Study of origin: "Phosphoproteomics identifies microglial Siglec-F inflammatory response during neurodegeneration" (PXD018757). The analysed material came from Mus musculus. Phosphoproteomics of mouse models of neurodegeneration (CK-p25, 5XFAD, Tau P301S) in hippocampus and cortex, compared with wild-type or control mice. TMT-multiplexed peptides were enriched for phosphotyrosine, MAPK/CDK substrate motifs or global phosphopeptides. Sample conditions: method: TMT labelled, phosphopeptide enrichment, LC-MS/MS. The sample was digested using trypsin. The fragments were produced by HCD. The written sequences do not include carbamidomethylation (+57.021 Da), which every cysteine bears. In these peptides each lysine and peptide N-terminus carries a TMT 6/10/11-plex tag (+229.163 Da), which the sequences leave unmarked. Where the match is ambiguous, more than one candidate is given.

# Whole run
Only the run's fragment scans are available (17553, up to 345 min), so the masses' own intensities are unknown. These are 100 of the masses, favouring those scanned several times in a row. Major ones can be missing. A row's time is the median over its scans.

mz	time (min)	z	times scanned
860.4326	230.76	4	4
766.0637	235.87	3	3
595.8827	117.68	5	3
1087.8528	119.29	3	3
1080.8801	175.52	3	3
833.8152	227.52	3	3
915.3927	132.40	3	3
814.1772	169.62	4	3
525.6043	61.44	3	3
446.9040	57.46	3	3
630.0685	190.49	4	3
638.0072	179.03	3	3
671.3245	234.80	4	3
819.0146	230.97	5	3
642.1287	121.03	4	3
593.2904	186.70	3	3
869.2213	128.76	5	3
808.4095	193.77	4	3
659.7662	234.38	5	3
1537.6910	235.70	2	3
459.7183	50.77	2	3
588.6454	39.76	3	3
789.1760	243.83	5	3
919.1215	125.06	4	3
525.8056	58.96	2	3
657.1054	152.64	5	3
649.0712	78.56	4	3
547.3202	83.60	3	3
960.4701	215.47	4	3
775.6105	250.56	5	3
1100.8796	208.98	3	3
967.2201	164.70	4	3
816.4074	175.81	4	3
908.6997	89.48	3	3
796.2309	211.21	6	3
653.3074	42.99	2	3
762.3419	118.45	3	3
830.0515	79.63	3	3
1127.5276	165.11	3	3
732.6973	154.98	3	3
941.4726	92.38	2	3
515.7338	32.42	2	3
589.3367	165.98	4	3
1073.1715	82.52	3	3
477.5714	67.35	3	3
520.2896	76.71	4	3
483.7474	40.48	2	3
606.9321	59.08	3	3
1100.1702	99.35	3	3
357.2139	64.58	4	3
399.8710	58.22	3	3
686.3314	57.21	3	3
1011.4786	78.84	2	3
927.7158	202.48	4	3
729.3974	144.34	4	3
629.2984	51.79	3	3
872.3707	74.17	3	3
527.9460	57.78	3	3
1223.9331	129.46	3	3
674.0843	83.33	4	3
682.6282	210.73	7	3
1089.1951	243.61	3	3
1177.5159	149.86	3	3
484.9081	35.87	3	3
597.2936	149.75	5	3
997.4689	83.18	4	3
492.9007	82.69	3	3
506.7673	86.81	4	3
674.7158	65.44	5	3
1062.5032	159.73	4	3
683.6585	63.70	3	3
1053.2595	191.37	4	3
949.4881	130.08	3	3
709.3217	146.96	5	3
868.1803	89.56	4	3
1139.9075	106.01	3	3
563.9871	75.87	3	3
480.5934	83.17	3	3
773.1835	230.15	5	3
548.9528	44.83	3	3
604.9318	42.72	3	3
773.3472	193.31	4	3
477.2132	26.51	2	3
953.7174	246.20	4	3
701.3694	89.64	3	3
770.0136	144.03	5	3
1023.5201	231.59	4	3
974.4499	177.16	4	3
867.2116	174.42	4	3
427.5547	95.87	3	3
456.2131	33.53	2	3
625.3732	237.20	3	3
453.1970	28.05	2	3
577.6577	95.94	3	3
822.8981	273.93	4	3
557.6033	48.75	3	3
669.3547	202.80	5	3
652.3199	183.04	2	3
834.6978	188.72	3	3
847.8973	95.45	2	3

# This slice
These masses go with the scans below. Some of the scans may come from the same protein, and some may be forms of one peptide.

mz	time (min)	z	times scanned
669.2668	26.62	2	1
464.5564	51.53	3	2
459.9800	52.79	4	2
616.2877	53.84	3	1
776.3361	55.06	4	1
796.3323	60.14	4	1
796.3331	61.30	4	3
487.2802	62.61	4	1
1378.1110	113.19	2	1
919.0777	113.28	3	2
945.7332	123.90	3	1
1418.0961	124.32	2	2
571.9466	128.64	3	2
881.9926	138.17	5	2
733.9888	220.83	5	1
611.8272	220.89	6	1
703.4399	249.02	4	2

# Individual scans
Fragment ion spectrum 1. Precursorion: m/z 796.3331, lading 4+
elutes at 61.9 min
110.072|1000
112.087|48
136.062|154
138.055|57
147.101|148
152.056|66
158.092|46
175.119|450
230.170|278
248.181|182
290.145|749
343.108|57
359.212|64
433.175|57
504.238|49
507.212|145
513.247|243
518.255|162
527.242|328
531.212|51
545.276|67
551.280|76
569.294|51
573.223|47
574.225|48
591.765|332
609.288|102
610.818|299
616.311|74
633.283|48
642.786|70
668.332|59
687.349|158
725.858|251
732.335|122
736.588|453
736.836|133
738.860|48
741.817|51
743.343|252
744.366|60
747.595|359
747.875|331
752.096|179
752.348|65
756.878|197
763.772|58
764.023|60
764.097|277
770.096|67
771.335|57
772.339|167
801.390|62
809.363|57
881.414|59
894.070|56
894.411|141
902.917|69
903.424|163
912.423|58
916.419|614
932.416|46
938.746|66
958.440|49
Peptide call: EGEAAGGDHETES[Phospho]TS[Phospho]DKETDIDDR, 0.25; or EGEAAGGDHET[Phospho]ES[Phospho]TSDKETDIDDR, 0.20; or EGEAAGGDHET[Phospho]ESTS[Phospho]DKETDIDDR, 0.15; or EGEAAGGDHETES[Phospho]T[Phospho]SDKETDIDDR, 0.15
From: Phosphatidate cytidylyltransferase 1 (Cds1, P98191), if the peptide is right
What each peak is, assuming the first:
mz,ion
110.072,imm H
290.145,y2
916.419,b8
175.119,y1
591.765,b10^2
527.242,b9^2
610.818,y8^2
230.170,intact tag
518.255,y4
687.349,b5
616.311,b4
545.276,b3
359.212,b1
801.390,b7
744.366,b6
668.332,y9^2
633.283,y5
112.087,imm R-17
158.092,y1-17

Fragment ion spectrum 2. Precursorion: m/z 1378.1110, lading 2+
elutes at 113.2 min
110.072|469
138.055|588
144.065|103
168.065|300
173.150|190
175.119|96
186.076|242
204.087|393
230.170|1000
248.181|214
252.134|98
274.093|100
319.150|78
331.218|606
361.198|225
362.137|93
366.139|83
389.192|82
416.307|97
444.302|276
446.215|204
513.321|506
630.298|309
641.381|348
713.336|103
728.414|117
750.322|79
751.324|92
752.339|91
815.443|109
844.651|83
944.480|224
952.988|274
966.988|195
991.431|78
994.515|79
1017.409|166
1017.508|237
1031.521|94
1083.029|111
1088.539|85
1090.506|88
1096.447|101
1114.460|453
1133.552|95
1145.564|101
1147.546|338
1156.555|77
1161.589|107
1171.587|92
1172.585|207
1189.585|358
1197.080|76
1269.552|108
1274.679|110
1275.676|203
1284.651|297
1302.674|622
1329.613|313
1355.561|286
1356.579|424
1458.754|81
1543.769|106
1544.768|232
Peptide call: TLS[Phospho]QSSESGTLPSGPPGHTMEVSC, 0.85; or TLSQSS[Phospho]ESGTLPSGPPGHTMEVSC, 0.05
From: Protein NDRG2 (Ndrg2, Q9QYG0)
What each peak is, assuming the first:
mz,ion
230.170,intact tag
1302.674,b11-98
331.218,b1
513.321,b3-98
110.072,imm H
1114.460,y10
1189.585,b10-98
641.381,b4-98
1355.561,y13
444.302,b2
944.480,b7-98
1017.409,y9
728.414,b5-98
815.443,b6-98
1269.552,b10-18
1543.769,b14-98
1096.447,y10-18
252.134,int(GPP)
416.307,a2
1031.521,b8-98
362.137,int(TME)
1088.539,b9-98
389.192,int(PPGH)

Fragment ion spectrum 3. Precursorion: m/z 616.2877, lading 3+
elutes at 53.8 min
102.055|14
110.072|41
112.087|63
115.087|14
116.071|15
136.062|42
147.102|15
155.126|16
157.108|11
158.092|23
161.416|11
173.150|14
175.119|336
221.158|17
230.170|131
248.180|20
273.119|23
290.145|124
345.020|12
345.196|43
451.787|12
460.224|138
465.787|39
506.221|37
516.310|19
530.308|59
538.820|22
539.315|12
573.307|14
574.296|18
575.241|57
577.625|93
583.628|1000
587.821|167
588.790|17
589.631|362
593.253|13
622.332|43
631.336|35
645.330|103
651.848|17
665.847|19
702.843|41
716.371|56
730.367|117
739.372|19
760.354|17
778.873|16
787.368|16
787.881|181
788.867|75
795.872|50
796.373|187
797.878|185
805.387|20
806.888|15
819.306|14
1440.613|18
Peptide call: DDLKEDS[Phospho]SEDR, 0.98
From: Brevican core protein (Bcan, Q61361)
What each peak is:
mz,ion
583.628,prec-98^3
175.119,y1
787.881,b10-98^2
587.821,b6^2
460.224,b2
230.170,intact tag
290.145,y2
730.367,b9-98^2
645.330,y9-98^2
112.087,imm R-17
530.308,b5^2
575.241,y5-98
622.332,b7-98^2
345.196,b1
702.843,y10-98^2
465.787,b4^2
506.221,y4
273.119,y2-17
158.092,y1-17
665.847,b8-98^2
588.790,y8-98^2
573.307,b3
819.306,y7-98
102.055,imm E
157.108,y1-18

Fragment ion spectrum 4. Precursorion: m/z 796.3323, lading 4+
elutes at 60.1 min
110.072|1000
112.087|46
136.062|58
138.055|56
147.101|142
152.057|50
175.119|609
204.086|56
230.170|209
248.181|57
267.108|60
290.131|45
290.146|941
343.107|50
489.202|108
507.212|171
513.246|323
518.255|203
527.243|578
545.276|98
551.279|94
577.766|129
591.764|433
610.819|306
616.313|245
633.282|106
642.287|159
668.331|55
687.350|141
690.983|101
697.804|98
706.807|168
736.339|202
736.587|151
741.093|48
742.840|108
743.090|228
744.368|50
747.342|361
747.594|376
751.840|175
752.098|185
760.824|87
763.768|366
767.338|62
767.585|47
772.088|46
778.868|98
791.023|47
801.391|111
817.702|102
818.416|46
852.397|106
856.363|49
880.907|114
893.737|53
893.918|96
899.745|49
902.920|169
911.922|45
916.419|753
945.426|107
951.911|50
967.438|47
Peptide call: EGEAAGGDHETES[Phospho]TS[Phospho]DKETDIDDR, 0.45; or EGEAAGGDHETEST[Phospho]S[Phospho]DKETDIDDR, 0.30; or EGEAAGGDHETES[Phospho]T[Phospho]SDKETDIDDR, 0.15
From: Phosphatidate cytidylyltransferase 1 (Cds1, P98191)
What each peak is, assuming the first:
mz,ion
110.072,imm H
290.146,y2
916.419,b8
175.119,y1
527.243,b9^2
591.764,b10^2
610.819,y8^2
616.313,b4
230.170,intact tag
518.255,y4
706.807,b12^2
642.287,b11^2
687.350,b5
801.391,b7
633.282,y5
545.276,b3
697.804,b12-18^2
267.108,int(HE)
668.331,y9^2
744.368,b6
951.911,y14-98^2
112.087,imm R-17

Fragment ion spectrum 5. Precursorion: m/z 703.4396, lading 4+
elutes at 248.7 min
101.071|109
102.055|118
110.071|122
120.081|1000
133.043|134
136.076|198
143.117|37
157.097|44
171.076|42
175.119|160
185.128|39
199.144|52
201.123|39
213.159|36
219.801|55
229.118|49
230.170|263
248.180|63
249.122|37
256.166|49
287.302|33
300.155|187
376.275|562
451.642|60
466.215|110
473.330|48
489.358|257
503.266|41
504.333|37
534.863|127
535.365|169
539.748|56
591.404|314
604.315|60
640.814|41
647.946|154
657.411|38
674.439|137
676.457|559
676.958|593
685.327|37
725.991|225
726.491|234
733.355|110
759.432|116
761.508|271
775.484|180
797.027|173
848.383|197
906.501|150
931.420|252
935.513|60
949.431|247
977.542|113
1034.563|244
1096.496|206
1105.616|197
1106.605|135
Peptide call: LVKPTAIIGVAAIAGAFTEQILR, 0.99
From: NADP-dependent malic enzyme, mitochondrial (Me3, Q8BMF3)
What each peak is:
mz,ion
120.081,imm F
676.958,b9^2+i
676.457,b9^2
591.404,b7^2
761.508,b11^2
230.170,intact tag
1034.563,y9
726.491,b10^2+i
725.991,b10^2
797.027,b12^2
535.365,b6^2+i
175.119,y1
647.946,b8^2
906.501,y7
534.863,b6^2
102.055,imm E
759.432,y6
977.542,y8
101.071,imm Q
256.166,int(AAI)
157.097,int(GV)
185.128,int(AI)
249.122,int(FT)

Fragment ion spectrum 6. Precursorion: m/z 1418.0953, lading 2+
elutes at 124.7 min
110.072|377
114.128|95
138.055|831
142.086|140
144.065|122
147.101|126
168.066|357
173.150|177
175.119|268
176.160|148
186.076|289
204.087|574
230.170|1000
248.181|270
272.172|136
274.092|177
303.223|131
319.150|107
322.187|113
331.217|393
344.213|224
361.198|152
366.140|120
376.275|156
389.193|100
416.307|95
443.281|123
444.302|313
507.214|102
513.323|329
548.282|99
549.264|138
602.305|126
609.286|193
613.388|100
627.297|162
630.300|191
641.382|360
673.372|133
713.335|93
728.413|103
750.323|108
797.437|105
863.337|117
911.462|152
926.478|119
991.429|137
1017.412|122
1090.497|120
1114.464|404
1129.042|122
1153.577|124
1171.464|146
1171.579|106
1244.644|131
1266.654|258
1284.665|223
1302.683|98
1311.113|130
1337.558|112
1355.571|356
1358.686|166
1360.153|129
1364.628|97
Peptide call: TLS[Phospho]QSSES[Phospho]GTLPSGPPGHTMEVSC, 0.30; or TLS[Phospho]QSSESGT[Phospho]LPSGPPGHTMEVSC, 0.30; or TLS[Phospho]QSS[Phospho]ESGTLPSGPPGHTMEVSC, 0.20
From: Protein NDRG2 (Ndrg2, Q9QYG0), if the peptide is right
What each peak is, assuming the first:
mz,ion
230.170,intact tag
1114.464,y10
331.217,b1
110.072,imm H
641.382,b4-98
1355.571,y13
513.323,b3-98
444.302,b2
303.223,a1
1017.412,y9
863.337,y7
1337.558,y13-18
728.413,b5-98
389.193,int(PPGH)
416.307,a2

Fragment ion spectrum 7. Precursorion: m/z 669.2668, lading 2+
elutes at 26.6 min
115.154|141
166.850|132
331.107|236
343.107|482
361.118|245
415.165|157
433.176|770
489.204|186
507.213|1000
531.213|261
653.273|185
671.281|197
Peptide call: M[Oxidation]EM[Oxidation]PS[Phospho]MDR, 0.50; or M[Oxidation]EMPS[Phospho]M[Oxidation]DR, 0.05
From: Tetratricopeptide repeat protein 14 (Ttc14, Q9CSP9), if the peptide is right
What each peak is, assuming the first:
mz,ion
653.273,b3

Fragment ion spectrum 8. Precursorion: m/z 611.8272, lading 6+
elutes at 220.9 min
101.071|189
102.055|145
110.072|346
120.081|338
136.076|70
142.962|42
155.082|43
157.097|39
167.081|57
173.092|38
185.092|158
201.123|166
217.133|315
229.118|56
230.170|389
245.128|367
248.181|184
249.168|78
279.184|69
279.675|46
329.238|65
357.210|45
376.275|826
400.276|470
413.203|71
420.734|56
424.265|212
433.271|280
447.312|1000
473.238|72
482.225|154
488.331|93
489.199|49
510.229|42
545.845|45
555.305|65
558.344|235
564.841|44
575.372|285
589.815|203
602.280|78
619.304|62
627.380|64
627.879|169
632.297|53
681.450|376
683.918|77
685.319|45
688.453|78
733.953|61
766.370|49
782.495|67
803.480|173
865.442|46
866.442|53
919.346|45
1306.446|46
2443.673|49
Peptide call: VAPLATT[Phospho]EDSLASIPFIDEPTSPSIDLQAK selected as M+1, 0.85
From: Rho GTPase-activating protein 23 (Arhgap23, Q69ZH9)
What each peak is:
mz,ion
447.312,y2
376.275,y1
400.276,b2
230.170,intact tag
681.450,b5
245.128,int(PF)
120.081,imm F
217.133,int(PF-28)
575.372,y3
558.344,y3-17
101.071,imm Q
803.480,y5
201.123,int(SL)
185.092,int(SP)
102.055,imm E
602.280,int(PFIDE)
688.453,y4
473.238,int(PFID)
413.203,int(PSID)
782.495,b6
329.238,b1
167.081,int(SP-18)
229.118,int(ID)
279.675,y3-17^2
155.082,int(AT-18)
157.097,int(SP-28)
173.092,int(AT)

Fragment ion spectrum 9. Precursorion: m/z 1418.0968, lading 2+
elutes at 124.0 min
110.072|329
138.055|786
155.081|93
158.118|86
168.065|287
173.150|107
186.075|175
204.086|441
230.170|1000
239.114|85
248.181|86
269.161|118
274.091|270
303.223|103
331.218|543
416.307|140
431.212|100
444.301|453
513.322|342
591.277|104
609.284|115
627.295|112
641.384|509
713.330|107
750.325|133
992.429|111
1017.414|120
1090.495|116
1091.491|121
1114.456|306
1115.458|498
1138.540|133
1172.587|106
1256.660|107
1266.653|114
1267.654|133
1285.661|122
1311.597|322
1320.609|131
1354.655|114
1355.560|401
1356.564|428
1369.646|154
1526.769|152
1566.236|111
Peptide call: TLS[Phospho]QSSES[Phospho]GTLPSGPPGHTMEVSC, 0.30; or TLS[Phospho]QSSESGT[Phospho]LPSGPPGHTMEVSC, 0.25; or TLS[Phospho]QSS[Phospho]ESGTLPSGPPGHTMEVSC, 0.20; or TLS[Phospho]QS[Phospho]SESGTLPSGPPGHTMEVSC, 0.10
From: Protein NDRG2 (Ndrg2, Q9QYG0), if the peptide is right
What each peak is, assuming the first:
mz,ion
230.170,intact tag
331.218,b1
641.384,b4-98
444.301,b2
1356.564,y13+i
1355.560,y13
513.322,b3-98
110.072,imm H
1114.456,y10
416.307,a2
1017.414,y9
303.223,a1

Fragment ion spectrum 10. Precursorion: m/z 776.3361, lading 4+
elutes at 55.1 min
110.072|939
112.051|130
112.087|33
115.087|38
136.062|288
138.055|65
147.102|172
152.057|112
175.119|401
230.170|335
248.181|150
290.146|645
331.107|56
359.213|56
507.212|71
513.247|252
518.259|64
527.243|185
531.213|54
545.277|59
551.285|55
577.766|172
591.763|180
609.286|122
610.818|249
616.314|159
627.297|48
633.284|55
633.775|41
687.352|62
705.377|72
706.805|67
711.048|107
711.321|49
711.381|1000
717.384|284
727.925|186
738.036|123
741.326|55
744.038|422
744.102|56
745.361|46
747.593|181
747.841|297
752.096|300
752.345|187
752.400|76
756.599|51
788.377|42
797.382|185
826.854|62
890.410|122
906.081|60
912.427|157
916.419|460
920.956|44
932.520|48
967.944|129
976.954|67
Peptide call: EGEAAGGDHETES[Phospho]TSDKETDIDDR, 0.40; or EGEAAGGDHETESTS[Phospho]DKETDIDDR, 0.25; or EGEAAGGDHETEST[Phospho]SDKETDIDDR, 0.10; or EGEAAGGDHET[Phospho]ESTSDKETDIDDR, 0.10
From: Phosphatidate cytidylyltransferase 1 (Cds1, P98191)
What each peak is, assuming the first:
mz,ion
110.072,imm H
290.146,y2
916.419,b8
175.119,y1
230.170,intact tag
610.818,y8^2
527.243,b9^2
591.763,b10^2
616.314,b4
706.805,b12^2
518.259,y4
687.352,b5
545.277,b3
359.213,b1
741.326,b13-98^2
633.284,y5
112.087,imm R-17

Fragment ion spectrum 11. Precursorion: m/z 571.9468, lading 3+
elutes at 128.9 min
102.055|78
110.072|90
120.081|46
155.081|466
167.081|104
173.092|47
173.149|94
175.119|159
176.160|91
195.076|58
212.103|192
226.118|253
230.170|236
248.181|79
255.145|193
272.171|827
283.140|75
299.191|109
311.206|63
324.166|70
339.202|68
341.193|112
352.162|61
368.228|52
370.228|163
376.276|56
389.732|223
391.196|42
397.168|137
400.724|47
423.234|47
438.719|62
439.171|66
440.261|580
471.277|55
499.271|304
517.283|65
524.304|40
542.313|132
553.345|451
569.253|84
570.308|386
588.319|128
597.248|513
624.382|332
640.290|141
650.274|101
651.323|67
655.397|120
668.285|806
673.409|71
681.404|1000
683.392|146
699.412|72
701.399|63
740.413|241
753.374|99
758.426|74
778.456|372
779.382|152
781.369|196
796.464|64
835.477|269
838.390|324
Peptide call: S[Phospho]AEALGPGALVS[Phospho]PR, 0.99
From: Rho GTPase-activating protein 23 (Arhgap23, Q69ZH9)
What each peak is:
mz,ion
681.404,y7-98
272.171,y2
668.285,b4
440.261,y4-98
597.248,b3
155.081,int(GP)
553.345,y5-98
570.308,b4-98
778.456,y8-98
624.382,y6-98
838.390,b6
499.271,b3-98
835.477,y9-98
226.118,int(PGA)
740.413,b6-98
230.170,intact tag
389.732,y8-98^2
781.369,b5
255.145,y2-17
212.103,int(GPG)
370.228,b2-98
175.119,y1
779.382,y7
683.392,b5-98
640.290,a4
397.168,b1
341.193,y3-98
650.274,b4-18
753.374,a5
569.253,a3
102.055,imm E
283.140,int(GPGA)
339.202,int(ALGP)
651.323,y5
439.171,y3
438.719,y8^2

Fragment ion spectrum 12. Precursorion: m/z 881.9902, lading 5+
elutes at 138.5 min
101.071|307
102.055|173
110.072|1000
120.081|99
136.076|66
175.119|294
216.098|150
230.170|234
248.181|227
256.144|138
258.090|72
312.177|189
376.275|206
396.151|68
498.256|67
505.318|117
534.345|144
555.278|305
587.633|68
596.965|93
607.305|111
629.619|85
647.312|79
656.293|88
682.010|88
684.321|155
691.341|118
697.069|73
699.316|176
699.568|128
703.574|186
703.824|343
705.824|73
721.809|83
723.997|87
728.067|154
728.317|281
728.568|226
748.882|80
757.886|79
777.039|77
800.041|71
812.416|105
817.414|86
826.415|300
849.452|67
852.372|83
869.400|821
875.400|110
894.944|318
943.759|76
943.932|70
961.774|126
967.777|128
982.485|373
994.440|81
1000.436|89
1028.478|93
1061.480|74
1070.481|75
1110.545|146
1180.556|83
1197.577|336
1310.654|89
Peptide call: S[Phospho]ASQDRLEDVTTHHPWPCSTS[Phospho]QDALSQLGQEGWHR, 0.30; or S[Phospho]ASQDRLEDVTTHHPWPCS[Phospho]TSQDALSQLGQEGWHR, 0.30; or S[Phospho]ASQDRLEDVTTHHPWPCST[Phospho]SQDALSQLGQEGWHR, 0.15; or SAS[Phospho]QDRLEDVTTHHPWPCSTS[Phospho]QDALSQLGQEGWHR, 0.10
From: Rho GTPase-activating protein 23 (Arhgap23, Q69ZH9)
What each peak is, assuming the first:
mz,ion
110.072,imm H
869.400,y7
982.485,y8
1197.577,y10
894.944,b14-98^2
101.071,imm Q
555.278,y4
826.415,b13-98^2
175.119,y1
230.170,intact tag
312.177,y2
102.055,imm E
684.321,y5
216.098,int(SQ)
1110.545,y9
607.305,b9-98^2
875.400,b13^2
1310.654,y11
656.293,b9^2
723.997,b16^3
629.619,b14^3
852.372,y7-17
1180.556,y10-17
757.886,b12-98^2
647.312,y11-17^2
705.824,b10^2
258.090,int(PC)
943.932,b14^2
498.256,y3

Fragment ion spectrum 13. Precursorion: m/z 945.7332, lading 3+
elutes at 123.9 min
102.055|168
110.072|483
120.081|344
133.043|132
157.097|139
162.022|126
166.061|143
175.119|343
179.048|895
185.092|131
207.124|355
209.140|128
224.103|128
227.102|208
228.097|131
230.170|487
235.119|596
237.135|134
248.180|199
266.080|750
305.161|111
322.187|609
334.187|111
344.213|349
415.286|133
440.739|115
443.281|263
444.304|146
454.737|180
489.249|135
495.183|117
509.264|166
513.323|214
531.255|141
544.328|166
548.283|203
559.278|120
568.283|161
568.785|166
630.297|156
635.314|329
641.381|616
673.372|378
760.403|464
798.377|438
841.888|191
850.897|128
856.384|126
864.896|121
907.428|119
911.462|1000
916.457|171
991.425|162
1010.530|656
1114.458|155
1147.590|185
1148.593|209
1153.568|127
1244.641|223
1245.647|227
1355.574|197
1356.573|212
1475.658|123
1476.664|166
Peptide call: TLS[Phospho]QS[Phospho]SESGTLPSGPPGHTMEVSC, 0.40; or TLS[Phospho]QSS[Phospho]ESGTLPSGPPGHTMEVSC, 0.20; or TLSQS[Phospho]S[Phospho]ESGTLPSGPPGHTMEVSC, 0.10; or TLS[Phospho]QSSES[Phospho]GTLPSGPPGHTMEVSC, 0.05
From: Protein NDRG2 (Ndrg2, Q9QYG0), if the peptide is right
What each peak is, assuming the first:
mz,ion
179.048,y1
266.080,y2
641.381,b4-98
230.170,intact tag
110.072,imm H
513.323,b3-98
1356.573,y13+i
1355.574,y13
102.055,imm E
1114.458,y10
444.304,b2
133.043,imm C(cam)

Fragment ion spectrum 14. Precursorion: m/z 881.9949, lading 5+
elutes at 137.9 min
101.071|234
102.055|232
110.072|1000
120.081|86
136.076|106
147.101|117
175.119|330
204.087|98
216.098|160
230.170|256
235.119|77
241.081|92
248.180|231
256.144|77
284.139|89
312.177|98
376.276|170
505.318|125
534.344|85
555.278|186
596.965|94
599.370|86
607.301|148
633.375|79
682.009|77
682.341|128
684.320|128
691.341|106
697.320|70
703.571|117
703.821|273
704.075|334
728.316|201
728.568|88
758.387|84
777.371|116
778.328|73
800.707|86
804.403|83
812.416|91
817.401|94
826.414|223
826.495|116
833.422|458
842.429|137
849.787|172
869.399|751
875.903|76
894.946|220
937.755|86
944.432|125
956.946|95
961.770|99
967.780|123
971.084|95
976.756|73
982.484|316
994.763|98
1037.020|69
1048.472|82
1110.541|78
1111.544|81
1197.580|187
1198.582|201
Peptide call: S[Phospho]ASQDRLEDVTTHHPWPCSTS[Phospho]QDALSQLGQEGWHR, 0.25; or S[Phospho]ASQDRLEDVTTHHPWPCS[Phospho]TSQDALSQLGQEGWHR, 0.20; or S[Phospho]ASQDRLEDVTTHHPWPCST[Phospho]SQDALSQLGQEGWHR, 0.15; or SAS[Phospho]QDRLEDVTTHHPWPCSTS[Phospho]QDALSQLGQEGWHR, 0.10
From: Rho GTPase-activating protein 23 (Arhgap23, Q69ZH9), if the peptide is right
What each peak is, assuming the first:
mz,ion
110.072,imm H
869.399,y7
175.119,y1
982.484,y8
230.170,intact tag
101.071,imm Q
102.055,imm E
826.414,b13-98^2
894.946,b14-98^2
1198.582,y10+i
1197.580,y10
555.278,y4
607.301,b9-98^2
682.341,y12-18^2
684.320,y5
312.177,y2
1111.544,y9+i
1110.541,y9

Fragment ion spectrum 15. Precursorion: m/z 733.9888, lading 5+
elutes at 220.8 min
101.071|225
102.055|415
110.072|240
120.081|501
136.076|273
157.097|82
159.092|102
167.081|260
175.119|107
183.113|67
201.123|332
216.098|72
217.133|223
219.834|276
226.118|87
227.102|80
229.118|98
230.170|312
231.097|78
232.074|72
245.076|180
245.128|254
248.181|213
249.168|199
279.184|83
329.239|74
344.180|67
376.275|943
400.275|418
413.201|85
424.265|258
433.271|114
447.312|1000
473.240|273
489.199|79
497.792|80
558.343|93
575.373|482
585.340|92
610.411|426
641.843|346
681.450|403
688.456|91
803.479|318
Peptide call: VAPLAT[Phospho]TEDSLASIPFIDEPTSPSIDLQAK selected as M+1, 0.45; or VAPLATT[Phospho]EDSLASIPFIDEPTSPSIDLQAK selected as M+1, 0.30; or VAPLATTEDSLASIPFIDEPTS[Phospho]PSIDLQAK selected as M+1, 0.10
From: Rho GTPase-activating protein 23 (Arhgap23, Q69ZH9)
What each peak is, assuming the first:
mz,ion
447.312,y2
376.275,y1
120.081,imm F
575.373,y3
610.411,b4
400.275,b2
102.055,imm E
681.450,b5
201.123,int(SL)
803.479,y5
230.170,intact tag
473.240,int(PFID)
245.128,int(PF)
101.071,imm Q
217.133,int(PF-28)
245.076,int(ED)
229.118,int(ID)
558.343,y3-17
585.340,y9-18^2
688.456,y4
413.201,int(PSID)
227.102,int(EP)
231.097,int(TE)
329.239,b1
183.113,int(SL-18)

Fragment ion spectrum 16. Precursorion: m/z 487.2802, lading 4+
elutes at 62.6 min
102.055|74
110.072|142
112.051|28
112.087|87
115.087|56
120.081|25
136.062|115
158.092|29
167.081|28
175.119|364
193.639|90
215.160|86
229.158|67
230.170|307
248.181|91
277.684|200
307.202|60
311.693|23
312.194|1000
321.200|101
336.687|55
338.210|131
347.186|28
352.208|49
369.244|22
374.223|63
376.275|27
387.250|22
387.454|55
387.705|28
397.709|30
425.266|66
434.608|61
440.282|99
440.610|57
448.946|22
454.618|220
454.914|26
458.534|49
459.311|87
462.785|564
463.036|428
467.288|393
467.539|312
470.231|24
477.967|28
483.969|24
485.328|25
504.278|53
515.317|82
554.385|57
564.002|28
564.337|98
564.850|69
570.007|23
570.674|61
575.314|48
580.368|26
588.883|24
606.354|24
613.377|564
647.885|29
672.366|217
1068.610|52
Peptide call: RAPS[Phospho]PVKPASLER, 0.99
From: SH3 and multiple ankyrin repeat domains protein 3 (Shank3, Q4ACU6)
What each peak is:
mz,ion
312.194,b4-98^2
613.377,y9^2
462.785,prec-98^4
463.036,prec-98^4+i
175.119,y1
230.170,intact tag
672.366,y6
277.684,b3^2
440.282,b2-17
193.639,b1^2
112.087,imm R-17
515.317,y7^2
102.055,imm E
564.850,y8^2
229.158,b2^2
554.385,int(PVK)
336.687,y6^2
504.278,y4
575.314,y5
158.092,y1-17
647.885,y10-98^2
588.883,b7-98^2

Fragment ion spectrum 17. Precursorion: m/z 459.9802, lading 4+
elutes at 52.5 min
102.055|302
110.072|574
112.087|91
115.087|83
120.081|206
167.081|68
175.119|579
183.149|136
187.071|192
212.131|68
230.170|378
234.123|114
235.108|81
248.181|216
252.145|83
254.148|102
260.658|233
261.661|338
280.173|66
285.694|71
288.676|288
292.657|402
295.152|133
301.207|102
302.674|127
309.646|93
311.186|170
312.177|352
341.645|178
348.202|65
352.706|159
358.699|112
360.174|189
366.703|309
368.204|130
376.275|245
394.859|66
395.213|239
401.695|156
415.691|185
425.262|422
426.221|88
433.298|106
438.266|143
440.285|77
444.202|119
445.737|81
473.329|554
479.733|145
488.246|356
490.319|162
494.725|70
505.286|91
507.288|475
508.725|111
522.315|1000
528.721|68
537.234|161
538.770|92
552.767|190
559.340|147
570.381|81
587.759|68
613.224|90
Peptide call: AHS[Phospho]PQGEGEIPLHR, 0.99
From: SH3 and multiple ankyrin repeat domains protein 3 (Shank3, Q4ACU6)
What each peak is:
mz,ion
522.315,y4
175.119,y1
110.072,imm H
507.288,b3-98
425.262,y3
230.170,intact tag
488.246,b8-98^2
312.177,y2
261.661,y4^2
366.703,b5-98^2
102.055,imm E
395.213,b6-98^2
187.071,int(GE)
552.767,b9-98^2
415.691,b5^2
537.234,b8^2
438.266,b2
295.152,y2-17
302.674,b4-98^2
444.202,b6^2
508.725,b7^2
254.148,b3-98^2
301.207,b1
505.286,y4-17
112.087,imm R-17
528.721,b8-17^2
348.202,int(PLH)

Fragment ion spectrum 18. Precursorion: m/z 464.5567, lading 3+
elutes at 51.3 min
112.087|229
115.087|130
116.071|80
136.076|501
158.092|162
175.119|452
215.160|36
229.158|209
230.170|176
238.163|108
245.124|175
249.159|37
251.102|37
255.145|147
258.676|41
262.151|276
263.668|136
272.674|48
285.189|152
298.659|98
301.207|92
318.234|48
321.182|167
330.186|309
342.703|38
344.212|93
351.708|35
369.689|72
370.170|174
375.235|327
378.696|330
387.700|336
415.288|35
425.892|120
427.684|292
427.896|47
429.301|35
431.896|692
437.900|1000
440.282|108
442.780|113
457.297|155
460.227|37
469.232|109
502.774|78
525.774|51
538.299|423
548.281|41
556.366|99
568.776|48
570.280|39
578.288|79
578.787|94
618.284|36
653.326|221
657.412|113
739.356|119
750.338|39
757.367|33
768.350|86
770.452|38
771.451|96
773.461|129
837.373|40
Peptide call: ARS[Phospho]DDYLSR, 0.99
From: Rho GTPase-activating protein 23 (Arhgap23, Q69ZH9)
What each peak is:
mz,ion
431.896,prec-98^3
136.076,imm Y
175.119,y1
538.299,y4
378.696,b5-98^2
375.235,y3
427.684,b5^2
262.151,y2
112.087,imm R-17
653.326,y5
229.158,b2^2
230.170,intact tag
245.124,y2-17
370.170,b4^2
321.182,b4-98^2
158.092,y1-17
263.668,b3-98^2
440.282,b2-17
301.207,b1
768.350,y6
837.373,y7-98
750.338,y6-18
460.227,b6-98^2

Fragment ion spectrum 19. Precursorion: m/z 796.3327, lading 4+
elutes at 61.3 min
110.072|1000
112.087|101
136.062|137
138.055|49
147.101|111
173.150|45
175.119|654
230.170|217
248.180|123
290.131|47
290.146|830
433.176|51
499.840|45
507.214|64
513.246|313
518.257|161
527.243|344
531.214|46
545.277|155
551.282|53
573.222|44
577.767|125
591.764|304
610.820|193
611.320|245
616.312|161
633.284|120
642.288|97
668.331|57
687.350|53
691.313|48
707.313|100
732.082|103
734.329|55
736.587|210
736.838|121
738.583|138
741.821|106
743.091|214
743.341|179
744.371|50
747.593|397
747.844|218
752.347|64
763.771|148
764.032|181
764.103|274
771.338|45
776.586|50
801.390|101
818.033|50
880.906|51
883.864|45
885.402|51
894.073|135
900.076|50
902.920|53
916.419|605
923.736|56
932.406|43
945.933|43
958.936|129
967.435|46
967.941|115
Peptide call: EGEAAGGDHETES[Phospho]TS[Phospho]DKETDIDDR, 0.45; or EGEAAGGDHETES[Phospho]T[Phospho]SDKETDIDDR, 0.25; or EGEAAGGDHETEST[Phospho]S[Phospho]DKETDIDDR, 0.20
From: Phosphatidate cytidylyltransferase 1 (Cds1, P98191)
What each peak is, assuming the first:
mz,ion
110.072,imm H
290.146,y2
175.119,y1
916.419,b8
527.243,b9^2
591.764,b10^2
611.320,y8^2+i
230.170,intact tag
610.820,y8^2
518.257,y4
616.312,b4
545.277,b3
633.284,y5
112.087,imm R-17
801.390,b7
642.288,b11^2
668.331,y9^2
734.329,y6
687.350,b5
744.371,b6

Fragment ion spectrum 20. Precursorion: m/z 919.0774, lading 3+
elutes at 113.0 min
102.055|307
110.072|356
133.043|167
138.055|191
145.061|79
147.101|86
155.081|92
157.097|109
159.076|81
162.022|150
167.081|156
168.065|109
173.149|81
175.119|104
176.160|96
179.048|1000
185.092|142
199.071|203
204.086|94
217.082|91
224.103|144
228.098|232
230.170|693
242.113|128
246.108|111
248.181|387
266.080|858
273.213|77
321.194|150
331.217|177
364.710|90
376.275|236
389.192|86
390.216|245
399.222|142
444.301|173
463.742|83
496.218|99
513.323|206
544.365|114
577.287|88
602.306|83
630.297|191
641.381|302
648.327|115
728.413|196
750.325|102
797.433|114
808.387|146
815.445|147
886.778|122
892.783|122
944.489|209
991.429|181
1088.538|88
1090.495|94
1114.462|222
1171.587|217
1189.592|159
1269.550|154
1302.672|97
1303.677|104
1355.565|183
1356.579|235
Same neutral mass as scan 2, in a different charge state and at about the same time. Shared peaks include scan 2's b1, b2, y10 and y13.
Peptide call: TLS[Phospho]QSSESGTLPSGPPGHTMEVSC, 0.98
From: Protein NDRG2 (Ndrg2, Q9QYG0)
What each peak is:
mz,ion
179.048,y1
266.080,y2
230.170,intact tag
110.072,imm H
102.055,imm E
641.381,b4-98
1356.579,y13+i
228.098,int(SGT-18)
1114.462,y10
944.489,b7-98
513.323,b3-98
728.413,b5-98
1355.565,y13
331.217,b1
444.301,b2
133.043,imm C(cam)
1189.592,b10-98
1269.550,b10-18
815.445,b6-98
224.103,int(PSG-18)
399.222,int(TLPS)
242.113,int(PSG)
246.108,int(SGT)
1303.677,b11-98+i
1302.672,b11-98
1088.538,b9-98
389.192,int(PPGH)

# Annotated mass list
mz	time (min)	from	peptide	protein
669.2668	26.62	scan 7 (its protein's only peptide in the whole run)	M[Oxidation]EM[Oxidation]PS[Phospho]MDR (only a guess)	Ttc14, if the peptide is right (rests on one peptide)
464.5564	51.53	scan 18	ARS[Phospho]DDYLSR	Arhgap23
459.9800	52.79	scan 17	AHS[Phospho]PQGEGEIPLHR	Shank3
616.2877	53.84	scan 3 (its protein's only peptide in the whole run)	DDLKEDS[Phospho]SEDR	Bcan (rests on one peptide)
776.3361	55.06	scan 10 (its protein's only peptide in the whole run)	EGEAAGGDHETES[Phospho]TSDKETDIDDR (site uncertain)	Cds1 (rests on one peptide)
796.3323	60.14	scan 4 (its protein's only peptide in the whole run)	EGEAAGGDHETES[Phospho]TS[Phospho]DKETDIDDR (site uncertain)	Cds1 (rests on one peptide)
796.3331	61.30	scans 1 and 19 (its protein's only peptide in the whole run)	EGEAAGGDHETES[Phospho]TS[Phospho]DKETDIDDR (site uncertain)	Cds1 (rests on one peptide)
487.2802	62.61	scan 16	RAPS[Phospho]PVKPASLER	Shank3
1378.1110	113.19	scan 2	TLS[Phospho]QSSESGTLPSGPPGHTMEVSC (site uncertain)	Ndrg2
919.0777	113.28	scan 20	TLS[Phospho]QSSESGTLPSGPPGHTMEVSC	Ndrg2
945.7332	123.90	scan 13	TLS[Phospho]QS[Phospho]SESGTLPSGPPGHTMEVSC (only a guess)	Ndrg2, if the peptide is right
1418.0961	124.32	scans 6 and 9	TLS[Phospho]QSSES[Phospho]GTLPSGPPGHTMEVSC (only a guess)	Ndrg2, if the peptide is right
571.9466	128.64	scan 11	S[Phospho]AEALGPGALVS[Phospho]PR	Arhgap23
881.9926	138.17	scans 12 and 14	S[Phospho]ASQDRLEDVTTHHPWPCSTS[Phospho]QDALSQLGQEGWHR (site uncertain)	Arhgap23
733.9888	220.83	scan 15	VAPLAT[Phospho]TEDSLASIPFIDEPTSPSIDLQAK selected as M+1 (site uncertain)	Arhgap23
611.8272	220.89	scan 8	VAPLATT[Phospho]EDSLASIPFIDEPTSPSIDLQAK selected as M+1	Arhgap23
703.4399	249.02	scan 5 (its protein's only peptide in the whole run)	LVKPTAIIGVAAIAGAFTEQILR	Me3 (rests on one peptide)

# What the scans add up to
- Scans 8, 11, 12, 15 and 18: 4 peptides of Rho GTPase-activating protein 23 (Arhgap23, Q69ZH9). These scans cover residues 314-357, 361-374 and 529-558 of its 1483 residues. Scan 14 may belong here too.
- Scans 16 and 17: 2 peptides of SH3 and multiple ankyrin repeat domains protein 3 (Shank3, Q4ACU6). These scans cover residues 480-493 and 1574-1586 of its 1730 residues.